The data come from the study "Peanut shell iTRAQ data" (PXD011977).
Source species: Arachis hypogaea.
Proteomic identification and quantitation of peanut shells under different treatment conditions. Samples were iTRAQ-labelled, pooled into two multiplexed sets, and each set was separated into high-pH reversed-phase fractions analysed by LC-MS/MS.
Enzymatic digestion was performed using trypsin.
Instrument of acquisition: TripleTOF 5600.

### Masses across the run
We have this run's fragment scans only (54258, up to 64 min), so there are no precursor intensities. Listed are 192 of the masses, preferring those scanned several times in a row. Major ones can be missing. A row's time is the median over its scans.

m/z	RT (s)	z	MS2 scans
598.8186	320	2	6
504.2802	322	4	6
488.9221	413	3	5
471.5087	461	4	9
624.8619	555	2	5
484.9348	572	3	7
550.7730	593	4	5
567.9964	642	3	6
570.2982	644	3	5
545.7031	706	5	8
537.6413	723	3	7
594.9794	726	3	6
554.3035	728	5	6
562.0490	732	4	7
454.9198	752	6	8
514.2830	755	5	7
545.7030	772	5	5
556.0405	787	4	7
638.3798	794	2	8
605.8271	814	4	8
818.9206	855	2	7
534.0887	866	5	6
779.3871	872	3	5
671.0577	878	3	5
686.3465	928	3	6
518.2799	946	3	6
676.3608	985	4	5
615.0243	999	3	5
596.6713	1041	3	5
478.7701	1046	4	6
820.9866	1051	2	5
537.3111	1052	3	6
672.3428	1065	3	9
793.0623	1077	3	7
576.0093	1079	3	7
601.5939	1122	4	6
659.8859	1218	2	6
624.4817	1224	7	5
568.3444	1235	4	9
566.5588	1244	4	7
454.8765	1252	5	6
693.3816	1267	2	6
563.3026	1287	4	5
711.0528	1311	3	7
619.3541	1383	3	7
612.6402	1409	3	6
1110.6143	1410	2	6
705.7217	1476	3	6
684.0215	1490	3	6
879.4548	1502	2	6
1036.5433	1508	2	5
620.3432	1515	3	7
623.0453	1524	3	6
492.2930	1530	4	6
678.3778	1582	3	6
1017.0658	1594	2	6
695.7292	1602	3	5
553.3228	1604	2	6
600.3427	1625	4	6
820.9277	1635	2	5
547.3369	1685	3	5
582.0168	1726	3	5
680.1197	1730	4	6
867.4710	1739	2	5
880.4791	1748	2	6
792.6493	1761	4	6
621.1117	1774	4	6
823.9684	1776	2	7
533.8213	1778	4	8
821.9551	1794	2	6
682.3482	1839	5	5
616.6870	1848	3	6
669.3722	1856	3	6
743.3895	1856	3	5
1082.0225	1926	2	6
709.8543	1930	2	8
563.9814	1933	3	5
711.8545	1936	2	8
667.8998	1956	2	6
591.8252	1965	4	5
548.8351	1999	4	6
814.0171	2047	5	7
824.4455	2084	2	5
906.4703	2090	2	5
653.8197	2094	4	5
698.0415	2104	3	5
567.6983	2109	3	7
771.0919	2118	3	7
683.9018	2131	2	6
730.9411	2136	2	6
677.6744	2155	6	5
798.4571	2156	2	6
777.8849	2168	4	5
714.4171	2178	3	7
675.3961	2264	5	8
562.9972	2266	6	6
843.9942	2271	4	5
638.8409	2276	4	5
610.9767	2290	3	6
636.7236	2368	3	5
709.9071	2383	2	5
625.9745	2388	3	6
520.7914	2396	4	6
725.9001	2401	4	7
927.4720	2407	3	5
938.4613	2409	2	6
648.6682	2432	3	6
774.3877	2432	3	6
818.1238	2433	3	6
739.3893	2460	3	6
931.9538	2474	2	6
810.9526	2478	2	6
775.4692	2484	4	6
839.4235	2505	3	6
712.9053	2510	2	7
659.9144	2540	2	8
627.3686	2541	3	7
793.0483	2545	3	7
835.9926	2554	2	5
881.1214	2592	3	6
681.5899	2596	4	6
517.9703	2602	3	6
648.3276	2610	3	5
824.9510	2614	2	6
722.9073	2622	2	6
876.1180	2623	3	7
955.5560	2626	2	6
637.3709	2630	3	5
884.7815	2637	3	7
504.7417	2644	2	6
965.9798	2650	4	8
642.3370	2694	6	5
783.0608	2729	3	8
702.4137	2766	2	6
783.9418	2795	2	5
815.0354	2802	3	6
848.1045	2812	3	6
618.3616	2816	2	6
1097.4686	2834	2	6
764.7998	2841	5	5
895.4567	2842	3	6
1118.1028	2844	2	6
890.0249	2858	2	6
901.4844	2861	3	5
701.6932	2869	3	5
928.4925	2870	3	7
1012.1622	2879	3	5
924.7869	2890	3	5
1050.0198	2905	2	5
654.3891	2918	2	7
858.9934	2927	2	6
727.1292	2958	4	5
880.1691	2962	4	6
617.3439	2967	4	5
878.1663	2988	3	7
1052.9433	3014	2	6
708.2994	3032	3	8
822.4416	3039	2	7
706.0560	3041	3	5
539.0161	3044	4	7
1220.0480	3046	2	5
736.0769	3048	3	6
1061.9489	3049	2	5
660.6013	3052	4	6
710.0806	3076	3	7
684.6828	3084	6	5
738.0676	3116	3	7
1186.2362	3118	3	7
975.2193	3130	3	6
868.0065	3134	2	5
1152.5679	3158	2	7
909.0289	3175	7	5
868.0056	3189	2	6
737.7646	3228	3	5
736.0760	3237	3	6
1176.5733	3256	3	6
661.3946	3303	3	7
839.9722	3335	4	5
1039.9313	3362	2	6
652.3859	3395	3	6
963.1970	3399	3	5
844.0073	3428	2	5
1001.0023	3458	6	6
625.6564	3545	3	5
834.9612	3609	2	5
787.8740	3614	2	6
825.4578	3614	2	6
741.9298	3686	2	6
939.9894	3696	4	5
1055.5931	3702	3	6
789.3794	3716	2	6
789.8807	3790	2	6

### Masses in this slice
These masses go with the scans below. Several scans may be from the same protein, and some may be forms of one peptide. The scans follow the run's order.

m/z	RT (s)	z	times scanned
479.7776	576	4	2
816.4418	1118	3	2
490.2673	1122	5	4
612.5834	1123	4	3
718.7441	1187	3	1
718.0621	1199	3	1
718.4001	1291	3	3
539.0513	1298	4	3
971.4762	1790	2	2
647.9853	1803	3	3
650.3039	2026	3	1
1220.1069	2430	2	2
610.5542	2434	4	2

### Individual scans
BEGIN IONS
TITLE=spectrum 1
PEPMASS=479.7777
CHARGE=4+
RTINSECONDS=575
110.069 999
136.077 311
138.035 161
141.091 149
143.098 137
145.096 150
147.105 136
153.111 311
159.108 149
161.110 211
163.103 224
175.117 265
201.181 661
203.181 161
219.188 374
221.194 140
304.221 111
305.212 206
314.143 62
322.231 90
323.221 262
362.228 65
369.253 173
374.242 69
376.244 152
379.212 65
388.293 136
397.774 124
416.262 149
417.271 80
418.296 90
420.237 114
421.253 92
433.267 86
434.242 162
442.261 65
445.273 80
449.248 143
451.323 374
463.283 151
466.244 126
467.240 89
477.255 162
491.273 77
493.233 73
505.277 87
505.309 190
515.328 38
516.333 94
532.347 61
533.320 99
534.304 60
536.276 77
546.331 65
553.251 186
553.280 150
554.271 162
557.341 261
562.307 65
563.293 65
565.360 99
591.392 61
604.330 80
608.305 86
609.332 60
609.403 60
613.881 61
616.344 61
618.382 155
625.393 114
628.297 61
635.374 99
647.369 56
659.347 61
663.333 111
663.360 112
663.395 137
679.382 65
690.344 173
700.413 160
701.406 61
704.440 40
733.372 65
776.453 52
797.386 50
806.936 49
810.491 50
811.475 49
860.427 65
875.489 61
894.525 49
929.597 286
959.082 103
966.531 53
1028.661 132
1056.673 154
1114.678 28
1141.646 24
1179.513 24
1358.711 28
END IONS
Call: (itraq8)-K(itraq8)GYVGIHSSGFR
Confidence: confident, 99%
Next best: nothing close
Annotation: 110.07 -> immonium H; 136.08 -> immonium Y; 175.12 -> y1; 305.21 -> cleaved tag; 379.21 -> y3; 397.77 -> b2^2+; 466.24 -> y4; 553.28 -> y5; 557.34 -> b5^2+; 613.88 -> b6^2+; 690.34 -> y6; 860.43 -> y8; 929.60 -> a3; 1056.67 -> b4

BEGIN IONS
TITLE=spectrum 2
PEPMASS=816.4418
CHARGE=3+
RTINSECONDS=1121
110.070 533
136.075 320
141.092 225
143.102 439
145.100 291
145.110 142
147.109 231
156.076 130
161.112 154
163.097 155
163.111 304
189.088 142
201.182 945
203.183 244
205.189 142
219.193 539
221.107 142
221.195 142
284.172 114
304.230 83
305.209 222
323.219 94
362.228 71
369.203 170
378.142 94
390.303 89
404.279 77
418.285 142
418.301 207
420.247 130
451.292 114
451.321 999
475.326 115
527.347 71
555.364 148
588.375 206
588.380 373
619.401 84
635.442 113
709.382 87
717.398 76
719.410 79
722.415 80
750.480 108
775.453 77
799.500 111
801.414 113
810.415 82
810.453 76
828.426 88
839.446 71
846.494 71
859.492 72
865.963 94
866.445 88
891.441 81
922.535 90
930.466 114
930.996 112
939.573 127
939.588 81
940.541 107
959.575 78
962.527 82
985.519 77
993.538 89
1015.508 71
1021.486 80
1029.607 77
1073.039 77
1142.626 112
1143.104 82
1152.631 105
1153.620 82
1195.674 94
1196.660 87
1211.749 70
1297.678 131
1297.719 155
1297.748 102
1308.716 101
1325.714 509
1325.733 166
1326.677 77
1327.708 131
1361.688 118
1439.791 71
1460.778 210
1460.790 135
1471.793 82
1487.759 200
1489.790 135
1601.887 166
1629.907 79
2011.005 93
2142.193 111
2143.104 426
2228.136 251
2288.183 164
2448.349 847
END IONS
Call: (itraq8)-LHLRDEAGEYLEEHK(itraq8)
Confidence: confident, 99%
Next best: nothing close
Annotation: 110.07 -> immonium H; 136.08 -> immonium Y; 390.30 -> a1; 418.30 -> b1; 451.32 -> y1; 555.36 -> b2; 588.38 -> y2; 810.45 -> parent-H2O^3+; 865.96 -> b12^2+; 922.54 -> b5-NH3; 930.47 -> b13^2+; 939.57 -> b5; 1015.51 -> y14^2+; 1196.66 -> b8; 1297.72 -> a9; 1308.72 -> b9-NH3; 1325.71 -> b9; 1361.69 -> y9-H2O; 1601.89 -> b11

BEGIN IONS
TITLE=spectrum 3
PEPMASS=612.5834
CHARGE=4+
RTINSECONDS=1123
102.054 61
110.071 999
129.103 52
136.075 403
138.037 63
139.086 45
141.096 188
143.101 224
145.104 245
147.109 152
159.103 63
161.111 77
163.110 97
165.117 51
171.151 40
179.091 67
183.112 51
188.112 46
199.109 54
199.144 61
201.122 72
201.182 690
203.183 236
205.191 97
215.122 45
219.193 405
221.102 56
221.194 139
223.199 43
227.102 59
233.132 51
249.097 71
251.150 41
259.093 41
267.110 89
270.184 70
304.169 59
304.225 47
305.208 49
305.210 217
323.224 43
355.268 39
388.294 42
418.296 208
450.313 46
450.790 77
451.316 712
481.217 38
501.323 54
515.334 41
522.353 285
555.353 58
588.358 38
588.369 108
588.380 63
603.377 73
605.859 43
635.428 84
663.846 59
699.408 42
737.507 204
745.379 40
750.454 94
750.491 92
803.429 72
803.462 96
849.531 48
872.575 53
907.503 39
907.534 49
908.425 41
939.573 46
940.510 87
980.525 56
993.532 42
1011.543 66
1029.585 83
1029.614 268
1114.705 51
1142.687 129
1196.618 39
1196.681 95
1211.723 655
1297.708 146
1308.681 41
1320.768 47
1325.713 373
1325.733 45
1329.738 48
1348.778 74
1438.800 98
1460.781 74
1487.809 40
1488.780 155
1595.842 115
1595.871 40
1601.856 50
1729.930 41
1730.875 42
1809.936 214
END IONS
The same neutral mass as scan 2, in a different charge state and at about the same time. Shared peaks include scan 2's b1, b2, b5, b8, b9, b11, y1 and y2.
Call: (itraq8)-LHLRDEAGEYLEEHK(itraq8)
Confidence: confident, 99%
Next best: nothing close
Annotation: 102.05 -> immonium E; 110.07 -> immonium H; 136.08 -> immonium Y; 418.30 -> b1; 451.32 -> y1; 555.35 -> b2; 588.38 -> y2; 699.41 -> y3-H2O; 939.57 -> b5; 1196.68 -> b8; 1308.68 -> y8; 1325.71 -> b9; 1460.78 -> a10; 1488.78 -> b10; 1601.86 -> b11; 1730.88 -> b12

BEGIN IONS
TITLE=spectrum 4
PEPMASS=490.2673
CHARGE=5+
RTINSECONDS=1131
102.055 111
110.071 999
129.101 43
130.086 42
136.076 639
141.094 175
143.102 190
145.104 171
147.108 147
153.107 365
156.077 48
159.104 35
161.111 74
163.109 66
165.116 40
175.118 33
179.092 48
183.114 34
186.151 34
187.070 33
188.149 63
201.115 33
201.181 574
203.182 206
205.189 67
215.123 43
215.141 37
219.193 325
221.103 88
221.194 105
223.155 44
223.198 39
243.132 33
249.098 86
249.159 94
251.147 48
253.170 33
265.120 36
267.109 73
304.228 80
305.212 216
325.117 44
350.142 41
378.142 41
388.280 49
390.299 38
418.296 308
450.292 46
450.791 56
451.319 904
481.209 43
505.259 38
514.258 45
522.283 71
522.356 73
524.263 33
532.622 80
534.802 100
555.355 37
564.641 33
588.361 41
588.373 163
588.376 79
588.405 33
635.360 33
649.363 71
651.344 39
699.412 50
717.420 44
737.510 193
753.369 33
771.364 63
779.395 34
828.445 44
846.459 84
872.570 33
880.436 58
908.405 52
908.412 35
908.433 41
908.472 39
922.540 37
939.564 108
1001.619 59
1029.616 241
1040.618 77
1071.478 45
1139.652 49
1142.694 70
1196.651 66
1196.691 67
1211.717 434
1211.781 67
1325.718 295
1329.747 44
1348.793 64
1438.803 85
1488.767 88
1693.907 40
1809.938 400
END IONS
Same neutral mass as scan 2, in a different charge state and at about the same time. Recurring here: that scan's b1, b2, b5, b8, b9, y1 and y2.
Call: (itraq8)-LHLRDEAGEYLEEHK(itraq8)
Confidence: confident, 99%
Next best: nothing close
Annotation: 102.06 -> immonium E; 110.07 -> immonium H; 136.08 -> immonium Y; 305.21 -> cleaved tag; 390.30 -> a1; 418.30 -> b1; 451.32 -> y1; 514.26 -> int LRDE; 534.80 -> b6^2+; 555.36 -> b2; 588.38 -> y2; 699.41 -> y3-H2O; 717.42 -> y3; 828.45 -> y4-H2O; 846.46 -> y4; 922.54 -> b5-NH3; 939.56 -> b5; 1139.65 -> b7; 1196.65 -> b8; 1325.72 -> b9; 1488.77 -> b10

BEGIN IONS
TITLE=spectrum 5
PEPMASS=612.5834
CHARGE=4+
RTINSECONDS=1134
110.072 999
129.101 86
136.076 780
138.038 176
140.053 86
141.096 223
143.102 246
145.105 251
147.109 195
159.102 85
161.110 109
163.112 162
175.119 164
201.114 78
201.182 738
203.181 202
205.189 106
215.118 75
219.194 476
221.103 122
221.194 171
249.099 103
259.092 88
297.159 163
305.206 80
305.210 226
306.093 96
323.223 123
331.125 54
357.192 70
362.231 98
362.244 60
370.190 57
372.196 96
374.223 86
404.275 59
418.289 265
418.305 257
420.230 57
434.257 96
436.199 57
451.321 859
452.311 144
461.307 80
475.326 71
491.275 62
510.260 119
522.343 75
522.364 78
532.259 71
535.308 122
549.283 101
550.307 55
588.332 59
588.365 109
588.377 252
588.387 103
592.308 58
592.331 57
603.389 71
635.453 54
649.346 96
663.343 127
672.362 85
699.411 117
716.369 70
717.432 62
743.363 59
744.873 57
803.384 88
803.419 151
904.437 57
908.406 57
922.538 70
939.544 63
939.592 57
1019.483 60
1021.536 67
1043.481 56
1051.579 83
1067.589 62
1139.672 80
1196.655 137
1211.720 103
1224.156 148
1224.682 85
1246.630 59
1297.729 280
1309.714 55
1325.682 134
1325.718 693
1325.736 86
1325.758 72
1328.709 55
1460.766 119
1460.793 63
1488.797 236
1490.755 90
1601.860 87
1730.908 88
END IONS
The same precursor as scan 3 and at about the same time. Recurring here: that scan's b1, b8, b9, b10, b11, b12, y1 and y2.
Call: (itraq8)-LHLRDEAGEYLEEHK(itraq8)
Confidence: confident, 99%
Next best: nothing close
Annotation: 110.07 -> immonium H; 136.08 -> immonium Y; 418.29 -> b1; 451.32 -> y1; 588.38 -> y2; 699.41 -> y3-H2O; 717.43 -> y3; 803.38 -> y11-H2O^2+; 922.54 -> b5-NH3; 1051.58 -> b6-NH3; 1196.66 -> b8; 1297.73 -> a9; 1325.72 -> b9; 1460.79 -> a10; 1488.80 -> b10; 1490.76 -> y10-H2O; 1601.86 -> b11; 1730.91 -> b12

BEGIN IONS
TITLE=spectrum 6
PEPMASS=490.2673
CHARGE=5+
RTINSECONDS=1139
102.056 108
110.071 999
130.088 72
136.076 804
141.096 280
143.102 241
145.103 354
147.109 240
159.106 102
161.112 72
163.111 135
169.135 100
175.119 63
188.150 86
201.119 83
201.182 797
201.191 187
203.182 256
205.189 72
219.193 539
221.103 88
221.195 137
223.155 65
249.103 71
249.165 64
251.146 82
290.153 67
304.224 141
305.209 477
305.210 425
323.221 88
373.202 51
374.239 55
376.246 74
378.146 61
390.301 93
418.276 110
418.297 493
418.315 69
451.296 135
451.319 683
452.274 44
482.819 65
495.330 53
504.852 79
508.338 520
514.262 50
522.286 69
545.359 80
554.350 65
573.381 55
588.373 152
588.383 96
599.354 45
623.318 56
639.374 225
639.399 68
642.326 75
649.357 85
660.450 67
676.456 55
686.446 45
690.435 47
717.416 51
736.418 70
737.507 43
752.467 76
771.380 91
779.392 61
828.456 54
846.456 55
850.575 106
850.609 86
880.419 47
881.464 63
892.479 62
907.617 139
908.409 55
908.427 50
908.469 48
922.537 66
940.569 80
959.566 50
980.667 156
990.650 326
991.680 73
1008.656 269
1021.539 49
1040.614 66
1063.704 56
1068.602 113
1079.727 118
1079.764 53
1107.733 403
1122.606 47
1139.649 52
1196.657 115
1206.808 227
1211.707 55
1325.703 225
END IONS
The same precursor as scan 4 and at about the same time. Shared peaks include that scan's b1, b7, b8, b9, y1, y2, y3 and y4.
Call: (itraq8)-LHLRDEAGEYLEEHK(itraq8)
Confidence: confident, 99%
Next best: nothing close
Annotation: 102.06 -> immonium E; 110.07 -> immonium H; 136.08 -> immonium Y; 305.21 -> cleaved tag; 390.30 -> a1; 418.30 -> b1; 451.32 -> y1; 514.26 -> int LRDE; 588.37 -> y2; 717.42 -> y3; 828.46 -> y4-H2O; 846.46 -> y4; 922.54 -> b5-NH3; 1040.61 -> a6; 1068.60 -> b6; 1122.61 -> y6; 1139.65 -> b7; 1196.66 -> b8; 1325.70 -> b9

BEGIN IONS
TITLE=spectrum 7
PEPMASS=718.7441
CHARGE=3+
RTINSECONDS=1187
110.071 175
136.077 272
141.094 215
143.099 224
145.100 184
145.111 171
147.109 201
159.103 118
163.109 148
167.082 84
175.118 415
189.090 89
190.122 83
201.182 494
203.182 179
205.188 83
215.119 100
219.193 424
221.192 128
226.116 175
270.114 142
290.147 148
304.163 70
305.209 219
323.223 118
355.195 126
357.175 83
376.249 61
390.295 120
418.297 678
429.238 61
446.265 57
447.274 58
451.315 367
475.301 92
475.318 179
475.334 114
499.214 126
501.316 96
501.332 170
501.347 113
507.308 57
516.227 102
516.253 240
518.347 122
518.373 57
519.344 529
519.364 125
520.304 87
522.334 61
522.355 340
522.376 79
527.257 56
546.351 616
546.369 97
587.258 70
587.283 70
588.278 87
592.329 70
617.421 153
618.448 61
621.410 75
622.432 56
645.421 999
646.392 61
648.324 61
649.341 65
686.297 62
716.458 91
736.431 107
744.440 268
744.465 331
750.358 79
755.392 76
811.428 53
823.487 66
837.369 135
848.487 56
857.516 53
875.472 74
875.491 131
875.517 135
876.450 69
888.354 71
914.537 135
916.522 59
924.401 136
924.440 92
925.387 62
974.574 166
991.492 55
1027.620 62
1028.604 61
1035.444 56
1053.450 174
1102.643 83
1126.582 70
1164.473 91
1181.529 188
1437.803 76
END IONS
Call: (itraq8)-IGAVPN(deam)GLSTDSDVAK(itraq8) at M+1
Confidence: fairly confident, 85%
Next best: nothing close
Annotation: 390.30 -> a1; 418.30 -> b1; 451.32 -> y1; 475.32 -> b2; 522.36 -> y2; 546.35 -> b3; 645.42 -> b4; 823.49 -> y5; 857.52 -> b6; 914.54 -> b7; 1027.62 -> b8; 1126.58 -> y8

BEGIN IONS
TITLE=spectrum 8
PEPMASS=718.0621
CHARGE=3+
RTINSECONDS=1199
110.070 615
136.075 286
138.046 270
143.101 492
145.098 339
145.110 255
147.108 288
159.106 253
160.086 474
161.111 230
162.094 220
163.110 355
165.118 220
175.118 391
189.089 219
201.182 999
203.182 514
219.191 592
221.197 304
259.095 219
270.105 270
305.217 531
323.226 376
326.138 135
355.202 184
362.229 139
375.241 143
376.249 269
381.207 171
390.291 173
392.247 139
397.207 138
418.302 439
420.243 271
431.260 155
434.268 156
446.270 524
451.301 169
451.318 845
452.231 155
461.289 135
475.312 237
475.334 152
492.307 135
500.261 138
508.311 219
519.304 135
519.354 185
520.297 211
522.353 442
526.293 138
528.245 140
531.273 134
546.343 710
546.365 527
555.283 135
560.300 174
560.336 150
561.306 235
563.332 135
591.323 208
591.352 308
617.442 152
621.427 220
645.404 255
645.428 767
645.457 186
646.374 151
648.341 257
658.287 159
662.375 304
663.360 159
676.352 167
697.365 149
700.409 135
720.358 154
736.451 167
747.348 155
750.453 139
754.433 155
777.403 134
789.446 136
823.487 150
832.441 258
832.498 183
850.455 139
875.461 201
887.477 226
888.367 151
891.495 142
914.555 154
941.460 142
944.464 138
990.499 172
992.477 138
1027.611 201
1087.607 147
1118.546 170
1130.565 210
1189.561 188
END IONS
Call: (itraq8)-IGAVPNGLSTDSDVAK(itraq8)
Confidence: leaning, 75%
Next best: nothing close
Annotation: 305.22 -> cleaved tag; 418.30 -> b1; 451.32 -> y1; 475.31 -> b2; 522.35 -> y2; 546.37 -> b3; 555.28 -> y8-NH3^2+; 621.43 -> y3; 645.43 -> b4; 697.37 -> y11-NH3^2+; 736.45 -> y4; 823.49 -> y5

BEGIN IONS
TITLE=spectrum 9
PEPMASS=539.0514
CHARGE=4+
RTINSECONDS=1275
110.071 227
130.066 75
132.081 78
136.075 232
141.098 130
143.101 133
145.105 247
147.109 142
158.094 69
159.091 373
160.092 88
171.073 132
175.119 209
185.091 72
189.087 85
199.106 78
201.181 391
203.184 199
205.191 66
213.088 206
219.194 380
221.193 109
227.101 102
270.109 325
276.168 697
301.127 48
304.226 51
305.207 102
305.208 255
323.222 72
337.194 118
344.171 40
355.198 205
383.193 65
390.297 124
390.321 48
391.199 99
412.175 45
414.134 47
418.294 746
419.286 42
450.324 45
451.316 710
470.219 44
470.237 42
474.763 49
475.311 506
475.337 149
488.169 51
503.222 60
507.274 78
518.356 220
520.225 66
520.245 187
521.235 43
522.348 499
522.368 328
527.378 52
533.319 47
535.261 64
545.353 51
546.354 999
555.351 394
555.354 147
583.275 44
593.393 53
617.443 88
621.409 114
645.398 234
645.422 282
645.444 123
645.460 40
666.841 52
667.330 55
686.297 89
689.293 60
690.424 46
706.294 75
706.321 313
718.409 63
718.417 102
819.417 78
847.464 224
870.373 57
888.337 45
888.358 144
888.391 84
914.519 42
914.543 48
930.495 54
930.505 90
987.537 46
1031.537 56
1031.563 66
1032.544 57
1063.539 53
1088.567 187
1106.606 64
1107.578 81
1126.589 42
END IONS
Call: (itraq8)-IGAVPN(deam)GLSTDSDVAK(itraq8)
Confidence: fairly confident, 95%
Next best: nothing close
Annotation: 270.11 -> int PN(deam)G; 383.19 -> int AVPN(deam); 390.30 -> a1; 418.29 -> b1; 451.32 -> y1; 470.22 -> int PN(deam)GLS; 475.31 -> b2; 518.36 -> a3; 522.35 -> y2; 546.35 -> b3; 645.42 -> b4; 914.52 -> b7; 1126.59 -> y8

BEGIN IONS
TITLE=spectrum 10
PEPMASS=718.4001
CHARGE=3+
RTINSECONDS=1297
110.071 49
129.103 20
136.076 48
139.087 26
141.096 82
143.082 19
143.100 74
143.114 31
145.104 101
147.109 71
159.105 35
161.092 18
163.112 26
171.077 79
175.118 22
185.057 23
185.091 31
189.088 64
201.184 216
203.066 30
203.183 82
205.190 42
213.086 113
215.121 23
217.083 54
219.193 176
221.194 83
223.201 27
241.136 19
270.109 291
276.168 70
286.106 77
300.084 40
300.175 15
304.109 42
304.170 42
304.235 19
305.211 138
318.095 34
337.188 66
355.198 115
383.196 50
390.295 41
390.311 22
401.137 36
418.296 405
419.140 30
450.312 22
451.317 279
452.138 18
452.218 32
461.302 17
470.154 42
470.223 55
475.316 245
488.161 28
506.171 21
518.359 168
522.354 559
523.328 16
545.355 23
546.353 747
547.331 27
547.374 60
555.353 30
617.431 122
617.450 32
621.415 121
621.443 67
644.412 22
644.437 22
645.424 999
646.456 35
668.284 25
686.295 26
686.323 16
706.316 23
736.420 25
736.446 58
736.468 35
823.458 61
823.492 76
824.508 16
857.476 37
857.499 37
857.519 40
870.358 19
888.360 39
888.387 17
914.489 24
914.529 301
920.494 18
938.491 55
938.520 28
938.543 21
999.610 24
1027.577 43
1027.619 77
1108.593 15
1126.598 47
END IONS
The same neutral mass as scan 9, at another charge and at about the same time. The peaks in common include scan 9's b1, b2, b3, b4, b7, y1, y2 and y8.
Call: (itraq8)-IGAVPN(deam)GLSTDSDVAK(itraq8)
Confidence: fairly confident, 95%
Next best: nothing close
Annotation: 161.09 -> int ST-CO; 171.08 -> int ST-H2O; 185.06 -> int DS-H2O; 185.09 -> int PN(deam)-CO; 189.09 -> int ST; 203.07 -> int DS; 213.09 -> int PN(deam); 217.08 -> int TD; 270.11 -> int PN(deam)G; 300.08 -> int DSD-H2O; 305.21 -> cleaved tag; 318.10 -> int DSD; 390.30 -> a1; 418.30 -> b1; 419.14 -> int TDSD; 451.32 -> y1; 470.22 -> int PN(deam)GLS; 475.32 -> b2; 518.36 -> a3; 522.35 -> y2; 546.35 -> b3; 617.43 -> a4; 621.42 -> y3; 645.42 -> b4; 736.45 -> y4; 823.49 -> y5; 857.50 -> b6; 914.53 -> b7; 920.49 -> y6-H2O; 938.52 -> y6; 999.61 -> a8; 1027.62 -> b8; 1108.59 -> y8-H2O; 1126.60 -> y8

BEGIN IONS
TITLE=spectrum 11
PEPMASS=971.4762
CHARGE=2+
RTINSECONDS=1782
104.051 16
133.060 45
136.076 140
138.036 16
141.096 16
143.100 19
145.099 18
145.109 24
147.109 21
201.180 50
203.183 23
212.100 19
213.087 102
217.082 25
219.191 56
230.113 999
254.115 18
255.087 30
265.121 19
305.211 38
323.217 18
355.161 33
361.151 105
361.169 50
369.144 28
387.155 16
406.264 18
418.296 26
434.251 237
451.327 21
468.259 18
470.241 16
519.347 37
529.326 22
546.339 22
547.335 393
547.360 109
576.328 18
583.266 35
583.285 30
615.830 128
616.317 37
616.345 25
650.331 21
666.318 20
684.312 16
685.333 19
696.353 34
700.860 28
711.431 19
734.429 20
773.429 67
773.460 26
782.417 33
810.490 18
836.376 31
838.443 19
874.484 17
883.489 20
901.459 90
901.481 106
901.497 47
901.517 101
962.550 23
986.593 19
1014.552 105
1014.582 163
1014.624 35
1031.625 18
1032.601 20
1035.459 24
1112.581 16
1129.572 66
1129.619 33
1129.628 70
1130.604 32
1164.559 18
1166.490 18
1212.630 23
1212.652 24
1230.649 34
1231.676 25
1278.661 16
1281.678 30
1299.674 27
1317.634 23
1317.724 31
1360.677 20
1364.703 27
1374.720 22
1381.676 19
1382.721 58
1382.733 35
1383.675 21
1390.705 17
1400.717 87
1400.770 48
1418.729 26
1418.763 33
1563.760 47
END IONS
Call: (itraq8)-ELPEQIDTSTYMPN
Confidence: confident, 99%
Next best: nothing close
Annotation: 104.05 -> immonium M; 133.06 -> y1; 136.08 -> immonium Y; 212.10 -> y2-H2O; 213.09 -> y2-NH3; 217.08 -> int DT; 230.11 -> y2; 305.21 -> cleaved tag; 355.16 -> int PEQ; 361.15 -> y3; 406.26 -> a1; 434.25 -> b1; 519.35 -> a2; 529.33 -> b2-H2O; 547.34 -> b2; 583.27 -> int PEQID; 773.43 -> b4; 883.49 -> b5-H2O; 901.50 -> b5; 1014.58 -> b6; 1112.58 -> b7-NH3; 1129.62 -> b7; 1212.65 -> b8-H2O; 1230.65 -> b8; 1299.67 -> b9-H2O; 1400.72 -> b10-H2O; 1418.73 -> b10; 1563.76 -> b11-H2O

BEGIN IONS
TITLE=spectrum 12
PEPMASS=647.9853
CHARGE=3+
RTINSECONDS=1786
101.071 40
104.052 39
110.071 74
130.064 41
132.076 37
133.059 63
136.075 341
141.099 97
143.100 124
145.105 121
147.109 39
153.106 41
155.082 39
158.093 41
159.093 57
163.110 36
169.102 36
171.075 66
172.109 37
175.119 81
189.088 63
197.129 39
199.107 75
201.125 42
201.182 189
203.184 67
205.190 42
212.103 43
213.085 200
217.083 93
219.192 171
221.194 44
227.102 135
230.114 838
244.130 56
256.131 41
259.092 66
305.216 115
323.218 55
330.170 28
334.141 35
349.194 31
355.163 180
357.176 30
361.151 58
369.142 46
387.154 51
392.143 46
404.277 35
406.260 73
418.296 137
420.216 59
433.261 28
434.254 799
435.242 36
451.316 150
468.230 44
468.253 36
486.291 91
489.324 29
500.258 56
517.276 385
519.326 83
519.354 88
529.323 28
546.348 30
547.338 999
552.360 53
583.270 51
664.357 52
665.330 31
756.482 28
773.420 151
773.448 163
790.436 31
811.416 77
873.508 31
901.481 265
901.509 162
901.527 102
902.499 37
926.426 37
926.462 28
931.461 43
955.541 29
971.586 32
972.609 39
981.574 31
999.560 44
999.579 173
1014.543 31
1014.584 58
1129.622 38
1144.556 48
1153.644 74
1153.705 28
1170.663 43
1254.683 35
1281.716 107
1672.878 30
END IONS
The same neutral mass as scan 11, in a different charge state and at about the same time. The peaks in common include that scan's b1, b2, b5, b6, b7, y1, y2 and y3.
Call: (itraq8)-ELPEQIDTSTYMPN
Confidence: confident, 99%
Next best: nothing close
Annotation: 101.07 -> immonium Q; 104.05 -> immonium M; 133.06 -> y1; 136.08 -> immonium Y; 171.08 -> int TS-H2O; 189.09 -> int TS; 199.11 -> int PE-CO; 212.10 -> y2-H2O; 213.09 -> y2-NH3; 217.08 -> int DT; 227.10 -> int PE; 230.11 -> y2; 355.16 -> int PEQ; 357.18 -> int QID; 361.15 -> y3; 406.26 -> a1; 434.25 -> b1; 519.35 -> a2; 529.32 -> b2-H2O; 547.34 -> b2; 583.27 -> int PEQID; 773.45 -> b4; 901.48 -> b5; 1014.58 -> b6; 1129.62 -> b7

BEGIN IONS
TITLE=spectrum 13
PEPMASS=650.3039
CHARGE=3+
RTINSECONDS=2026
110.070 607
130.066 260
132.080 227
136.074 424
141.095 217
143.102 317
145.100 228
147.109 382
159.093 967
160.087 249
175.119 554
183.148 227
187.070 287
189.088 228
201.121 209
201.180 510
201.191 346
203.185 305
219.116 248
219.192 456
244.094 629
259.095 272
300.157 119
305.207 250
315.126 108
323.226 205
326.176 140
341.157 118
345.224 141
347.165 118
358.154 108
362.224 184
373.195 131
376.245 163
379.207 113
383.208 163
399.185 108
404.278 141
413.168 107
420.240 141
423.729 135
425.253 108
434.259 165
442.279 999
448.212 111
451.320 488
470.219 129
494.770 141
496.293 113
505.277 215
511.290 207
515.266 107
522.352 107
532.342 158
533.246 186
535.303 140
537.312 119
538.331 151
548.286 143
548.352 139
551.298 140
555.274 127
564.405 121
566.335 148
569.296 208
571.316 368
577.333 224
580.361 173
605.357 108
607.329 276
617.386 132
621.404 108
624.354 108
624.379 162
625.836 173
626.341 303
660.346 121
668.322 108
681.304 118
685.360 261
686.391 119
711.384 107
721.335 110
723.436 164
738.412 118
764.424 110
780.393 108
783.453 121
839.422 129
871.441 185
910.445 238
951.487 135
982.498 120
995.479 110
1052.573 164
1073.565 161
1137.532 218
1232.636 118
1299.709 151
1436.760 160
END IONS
Call: ADGAFAISEDTWNEPLGR
Confidence: confident, 99%
Next best: nothing close
Annotation: 159.09 -> immonium W; 175.12 -> y1; 187.07 -> b2; 244.09 -> b3; 315.13 -> b4; 345.22 -> y3; 425.25 -> y4-NH3; 442.28 -> y4; 533.25 -> b6; 571.32 -> y5; 685.36 -> y6; 871.44 -> y7

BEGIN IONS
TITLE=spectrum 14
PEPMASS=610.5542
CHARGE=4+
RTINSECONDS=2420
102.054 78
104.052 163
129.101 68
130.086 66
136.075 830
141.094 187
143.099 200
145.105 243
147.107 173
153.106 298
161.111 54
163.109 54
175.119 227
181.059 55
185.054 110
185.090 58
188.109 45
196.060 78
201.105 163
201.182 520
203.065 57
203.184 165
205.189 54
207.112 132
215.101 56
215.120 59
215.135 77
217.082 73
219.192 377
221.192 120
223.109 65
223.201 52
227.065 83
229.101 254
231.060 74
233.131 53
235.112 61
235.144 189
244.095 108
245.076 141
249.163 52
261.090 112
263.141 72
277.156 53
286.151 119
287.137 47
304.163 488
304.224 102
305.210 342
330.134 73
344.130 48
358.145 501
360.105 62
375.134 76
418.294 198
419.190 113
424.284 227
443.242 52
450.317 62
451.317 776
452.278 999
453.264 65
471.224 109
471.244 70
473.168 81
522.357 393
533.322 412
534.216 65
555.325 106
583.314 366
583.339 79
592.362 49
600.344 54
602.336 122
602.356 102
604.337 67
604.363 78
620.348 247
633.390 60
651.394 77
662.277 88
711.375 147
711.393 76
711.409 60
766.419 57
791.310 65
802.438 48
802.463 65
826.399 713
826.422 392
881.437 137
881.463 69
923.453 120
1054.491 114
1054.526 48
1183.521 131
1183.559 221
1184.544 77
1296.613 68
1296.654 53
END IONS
Call: (itraq8)-FMQDPMEIYVDDEAK(itraq8)
Confidence: confident, 99%
Next best: nothing close
Annotation: 102.05 -> immonium E; 104.05 -> immonium M; 136.08 -> immonium Y; 305.21 -> cleaved tag; 375.13 -> int MQD; 424.28 -> a1; 451.32 -> y1; 452.28 -> b1; 471.22 -> int PMEI; 473.17 -> int DPME; 522.36 -> y2; 555.33 -> a2; 583.31 -> b2; 633.39 -> y3-H2O; 651.39 -> y3; 711.38 -> b3; 766.42 -> y4; 826.40 -> b4; 881.44 -> y5; 923.45 -> b5; 1054.49 -> b6; 1183.52 -> b7; 1296.61 -> b8

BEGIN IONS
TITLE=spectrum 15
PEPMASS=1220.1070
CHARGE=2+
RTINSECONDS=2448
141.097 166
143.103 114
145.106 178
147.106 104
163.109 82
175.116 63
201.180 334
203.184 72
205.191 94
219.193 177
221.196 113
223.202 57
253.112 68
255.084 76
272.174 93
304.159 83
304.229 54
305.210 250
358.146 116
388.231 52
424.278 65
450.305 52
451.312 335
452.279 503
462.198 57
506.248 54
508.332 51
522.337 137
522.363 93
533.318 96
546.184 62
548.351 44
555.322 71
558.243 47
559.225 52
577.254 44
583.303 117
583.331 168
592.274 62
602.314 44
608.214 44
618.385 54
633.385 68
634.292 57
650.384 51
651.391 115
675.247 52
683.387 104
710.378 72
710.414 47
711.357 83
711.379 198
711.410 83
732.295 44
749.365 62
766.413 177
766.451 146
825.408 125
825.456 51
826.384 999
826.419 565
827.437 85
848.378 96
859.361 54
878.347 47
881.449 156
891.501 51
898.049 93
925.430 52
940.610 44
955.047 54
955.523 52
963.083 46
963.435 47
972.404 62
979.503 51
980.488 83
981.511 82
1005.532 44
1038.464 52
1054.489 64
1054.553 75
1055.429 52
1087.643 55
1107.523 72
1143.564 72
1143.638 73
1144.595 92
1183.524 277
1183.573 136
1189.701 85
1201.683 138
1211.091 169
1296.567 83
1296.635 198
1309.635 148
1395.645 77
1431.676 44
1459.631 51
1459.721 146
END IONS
The same neutral mass as scan 14, in a different charge state and at about the same time. Shared peaks include scan 14's b6, b7, b8, y1, y2, y3, y4 and y5.
Call: (itraq8)-FMQDPMEIYVDDEAK(itraq8)
Confidence: confident, 99%
Next best: nothing close
Annotation: 305.21 -> cleaved tag; 424.28 -> a1; 451.31 -> y1; 452.28 -> b1; 522.36 -> y2; 555.32 -> a2; 583.33 -> b2; 633.39 -> y3-H2O; 634.29 -> int PMEIY; 651.39 -> y3; 683.39 -> a3; 711.38 -> b3; 766.41 -> y4; 826.42 -> b4; 881.45 -> y5; 1054.49 -> b6; 1143.56 -> y7; 1183.52 -> b7; 1211.09 -> parent-H2O^2+; 1296.64 -> b8

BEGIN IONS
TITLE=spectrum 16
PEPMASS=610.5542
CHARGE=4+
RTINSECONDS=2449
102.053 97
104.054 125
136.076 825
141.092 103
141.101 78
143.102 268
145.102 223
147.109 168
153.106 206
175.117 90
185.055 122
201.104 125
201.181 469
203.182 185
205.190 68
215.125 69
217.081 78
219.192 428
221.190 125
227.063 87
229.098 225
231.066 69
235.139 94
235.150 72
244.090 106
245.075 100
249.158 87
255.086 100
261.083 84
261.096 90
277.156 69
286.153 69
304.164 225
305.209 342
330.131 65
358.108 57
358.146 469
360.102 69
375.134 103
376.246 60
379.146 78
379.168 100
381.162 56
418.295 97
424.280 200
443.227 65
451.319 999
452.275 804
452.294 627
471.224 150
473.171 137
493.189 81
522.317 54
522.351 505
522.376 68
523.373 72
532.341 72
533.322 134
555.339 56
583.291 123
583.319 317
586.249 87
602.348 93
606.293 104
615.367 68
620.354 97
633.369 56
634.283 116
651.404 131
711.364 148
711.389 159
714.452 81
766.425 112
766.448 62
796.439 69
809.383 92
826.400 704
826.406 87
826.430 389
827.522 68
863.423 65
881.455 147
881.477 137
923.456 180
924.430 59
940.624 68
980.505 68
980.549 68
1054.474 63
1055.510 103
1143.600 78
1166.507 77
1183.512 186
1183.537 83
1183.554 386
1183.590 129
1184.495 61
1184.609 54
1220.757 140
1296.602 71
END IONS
The same precursor as scan 14 and at about the same time. Shared peaks include scan 14's b5, b7, b8, y1, y2, y3, y4 and y5.
Call: (itraq8)-FMQDPMEIYVDDEAK(itraq8)
Confidence: confident, 99%
Next best: nothing close
Annotation: 104.05 -> immonium M; 136.08 -> immonium Y; 305.21 -> cleaved tag; 330.13 -> int VDD; 360.10 -> int DDE; 375.13 -> int MQD; 424.28 -> a1; 451.32 -> y1; 452.28 -> b1; 471.22 -> int PMEI; 473.17 -> int DPME; 493.19 -> int YVDD; 522.35 -> y2; 583.32 -> b2; 606.29 -> parent-NH3^4+; 651.40 -> y3; 711.39 -> b3; 766.43 -> y4; 809.38 -> b4-NH3; 826.41 -> b4; 881.46 -> y5; 923.46 -> b5; 980.51 -> y6; 1143.60 -> y7; 1166.51 -> b7-NH3; 1183.54 -> b7; 1296.60 -> b8

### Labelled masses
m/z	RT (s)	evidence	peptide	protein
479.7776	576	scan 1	(itraq8)-K(itraq8)GYVGIHSSGFR	RNA helicase (A0A6B9V4W0)
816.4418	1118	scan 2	(itraq8)-LHLRDEAGEYLEEHK(itraq8)	Endoplasmin homolog (A0A445CCH7)
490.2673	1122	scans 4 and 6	(itraq8)-LHLRDEAGEYLEEHK(itraq8)	Endoplasmin homolog (A0A445CCH7)
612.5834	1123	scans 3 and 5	(itraq8)-LHLRDEAGEYLEEHK(itraq8)	Endoplasmin homolog (A0A445CCH7)
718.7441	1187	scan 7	(itraq8)-IGAVPN(deam)GLSTDSDVAK(itraq8) at M+1	Endoplasmin homolog (A0A445CCH7)
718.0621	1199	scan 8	(itraq8)-IGAVPNGLSTDSDVAK(itraq8) (uncertain)	Endoplasmin homolog (A0A445CCH7), if the peptide is right
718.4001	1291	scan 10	(itraq8)-IGAVPN(deam)GLSTDSDVAK(itraq8)	Endoplasmin homolog (A0A445CCH7)
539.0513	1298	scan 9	(itraq8)-IGAVPN(deam)GLSTDSDVAK(itraq8)	Endoplasmin homolog (A0A445CCH7)
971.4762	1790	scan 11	(itraq8)-ELPEQIDTSTYMPN	RNA helicase (A0A6B9V4W0)
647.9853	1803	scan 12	(itraq8)-ELPEQIDTSTYMPN	RNA helicase (A0A6B9V4W0)
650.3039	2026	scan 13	ADGAFAISEDTWNEPLGR	Endoplasmin homolog (A0A445CCH7)
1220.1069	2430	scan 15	(itraq8)-FMQDPMEIYVDDEAK(itraq8)	RNA helicase (A0A6B9V4W0)
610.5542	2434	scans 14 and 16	(itraq8)-FMQDPMEIYVDDEAK(itraq8)	RNA helicase (A0A6B9V4W0)

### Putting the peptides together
- Scans 1, 11, 12, 14, 15 and 16: 3 peptides of RNA helicase (DS421_19g637290, A0A6B9V4W0). These scans cover residues 106-117, 311-325 and 482-495 of its 495 residues.
- Scans 2, 3, 4, 5, 6, 7, 9, 10 and 13: 3 peptides of Endoplasmin homolog (Ahy_A07g034704, A0A445CCH7). These scans cover residues 47-62, 228-245 and 251-265 of its 805 residues. Scan 8 may belong here too.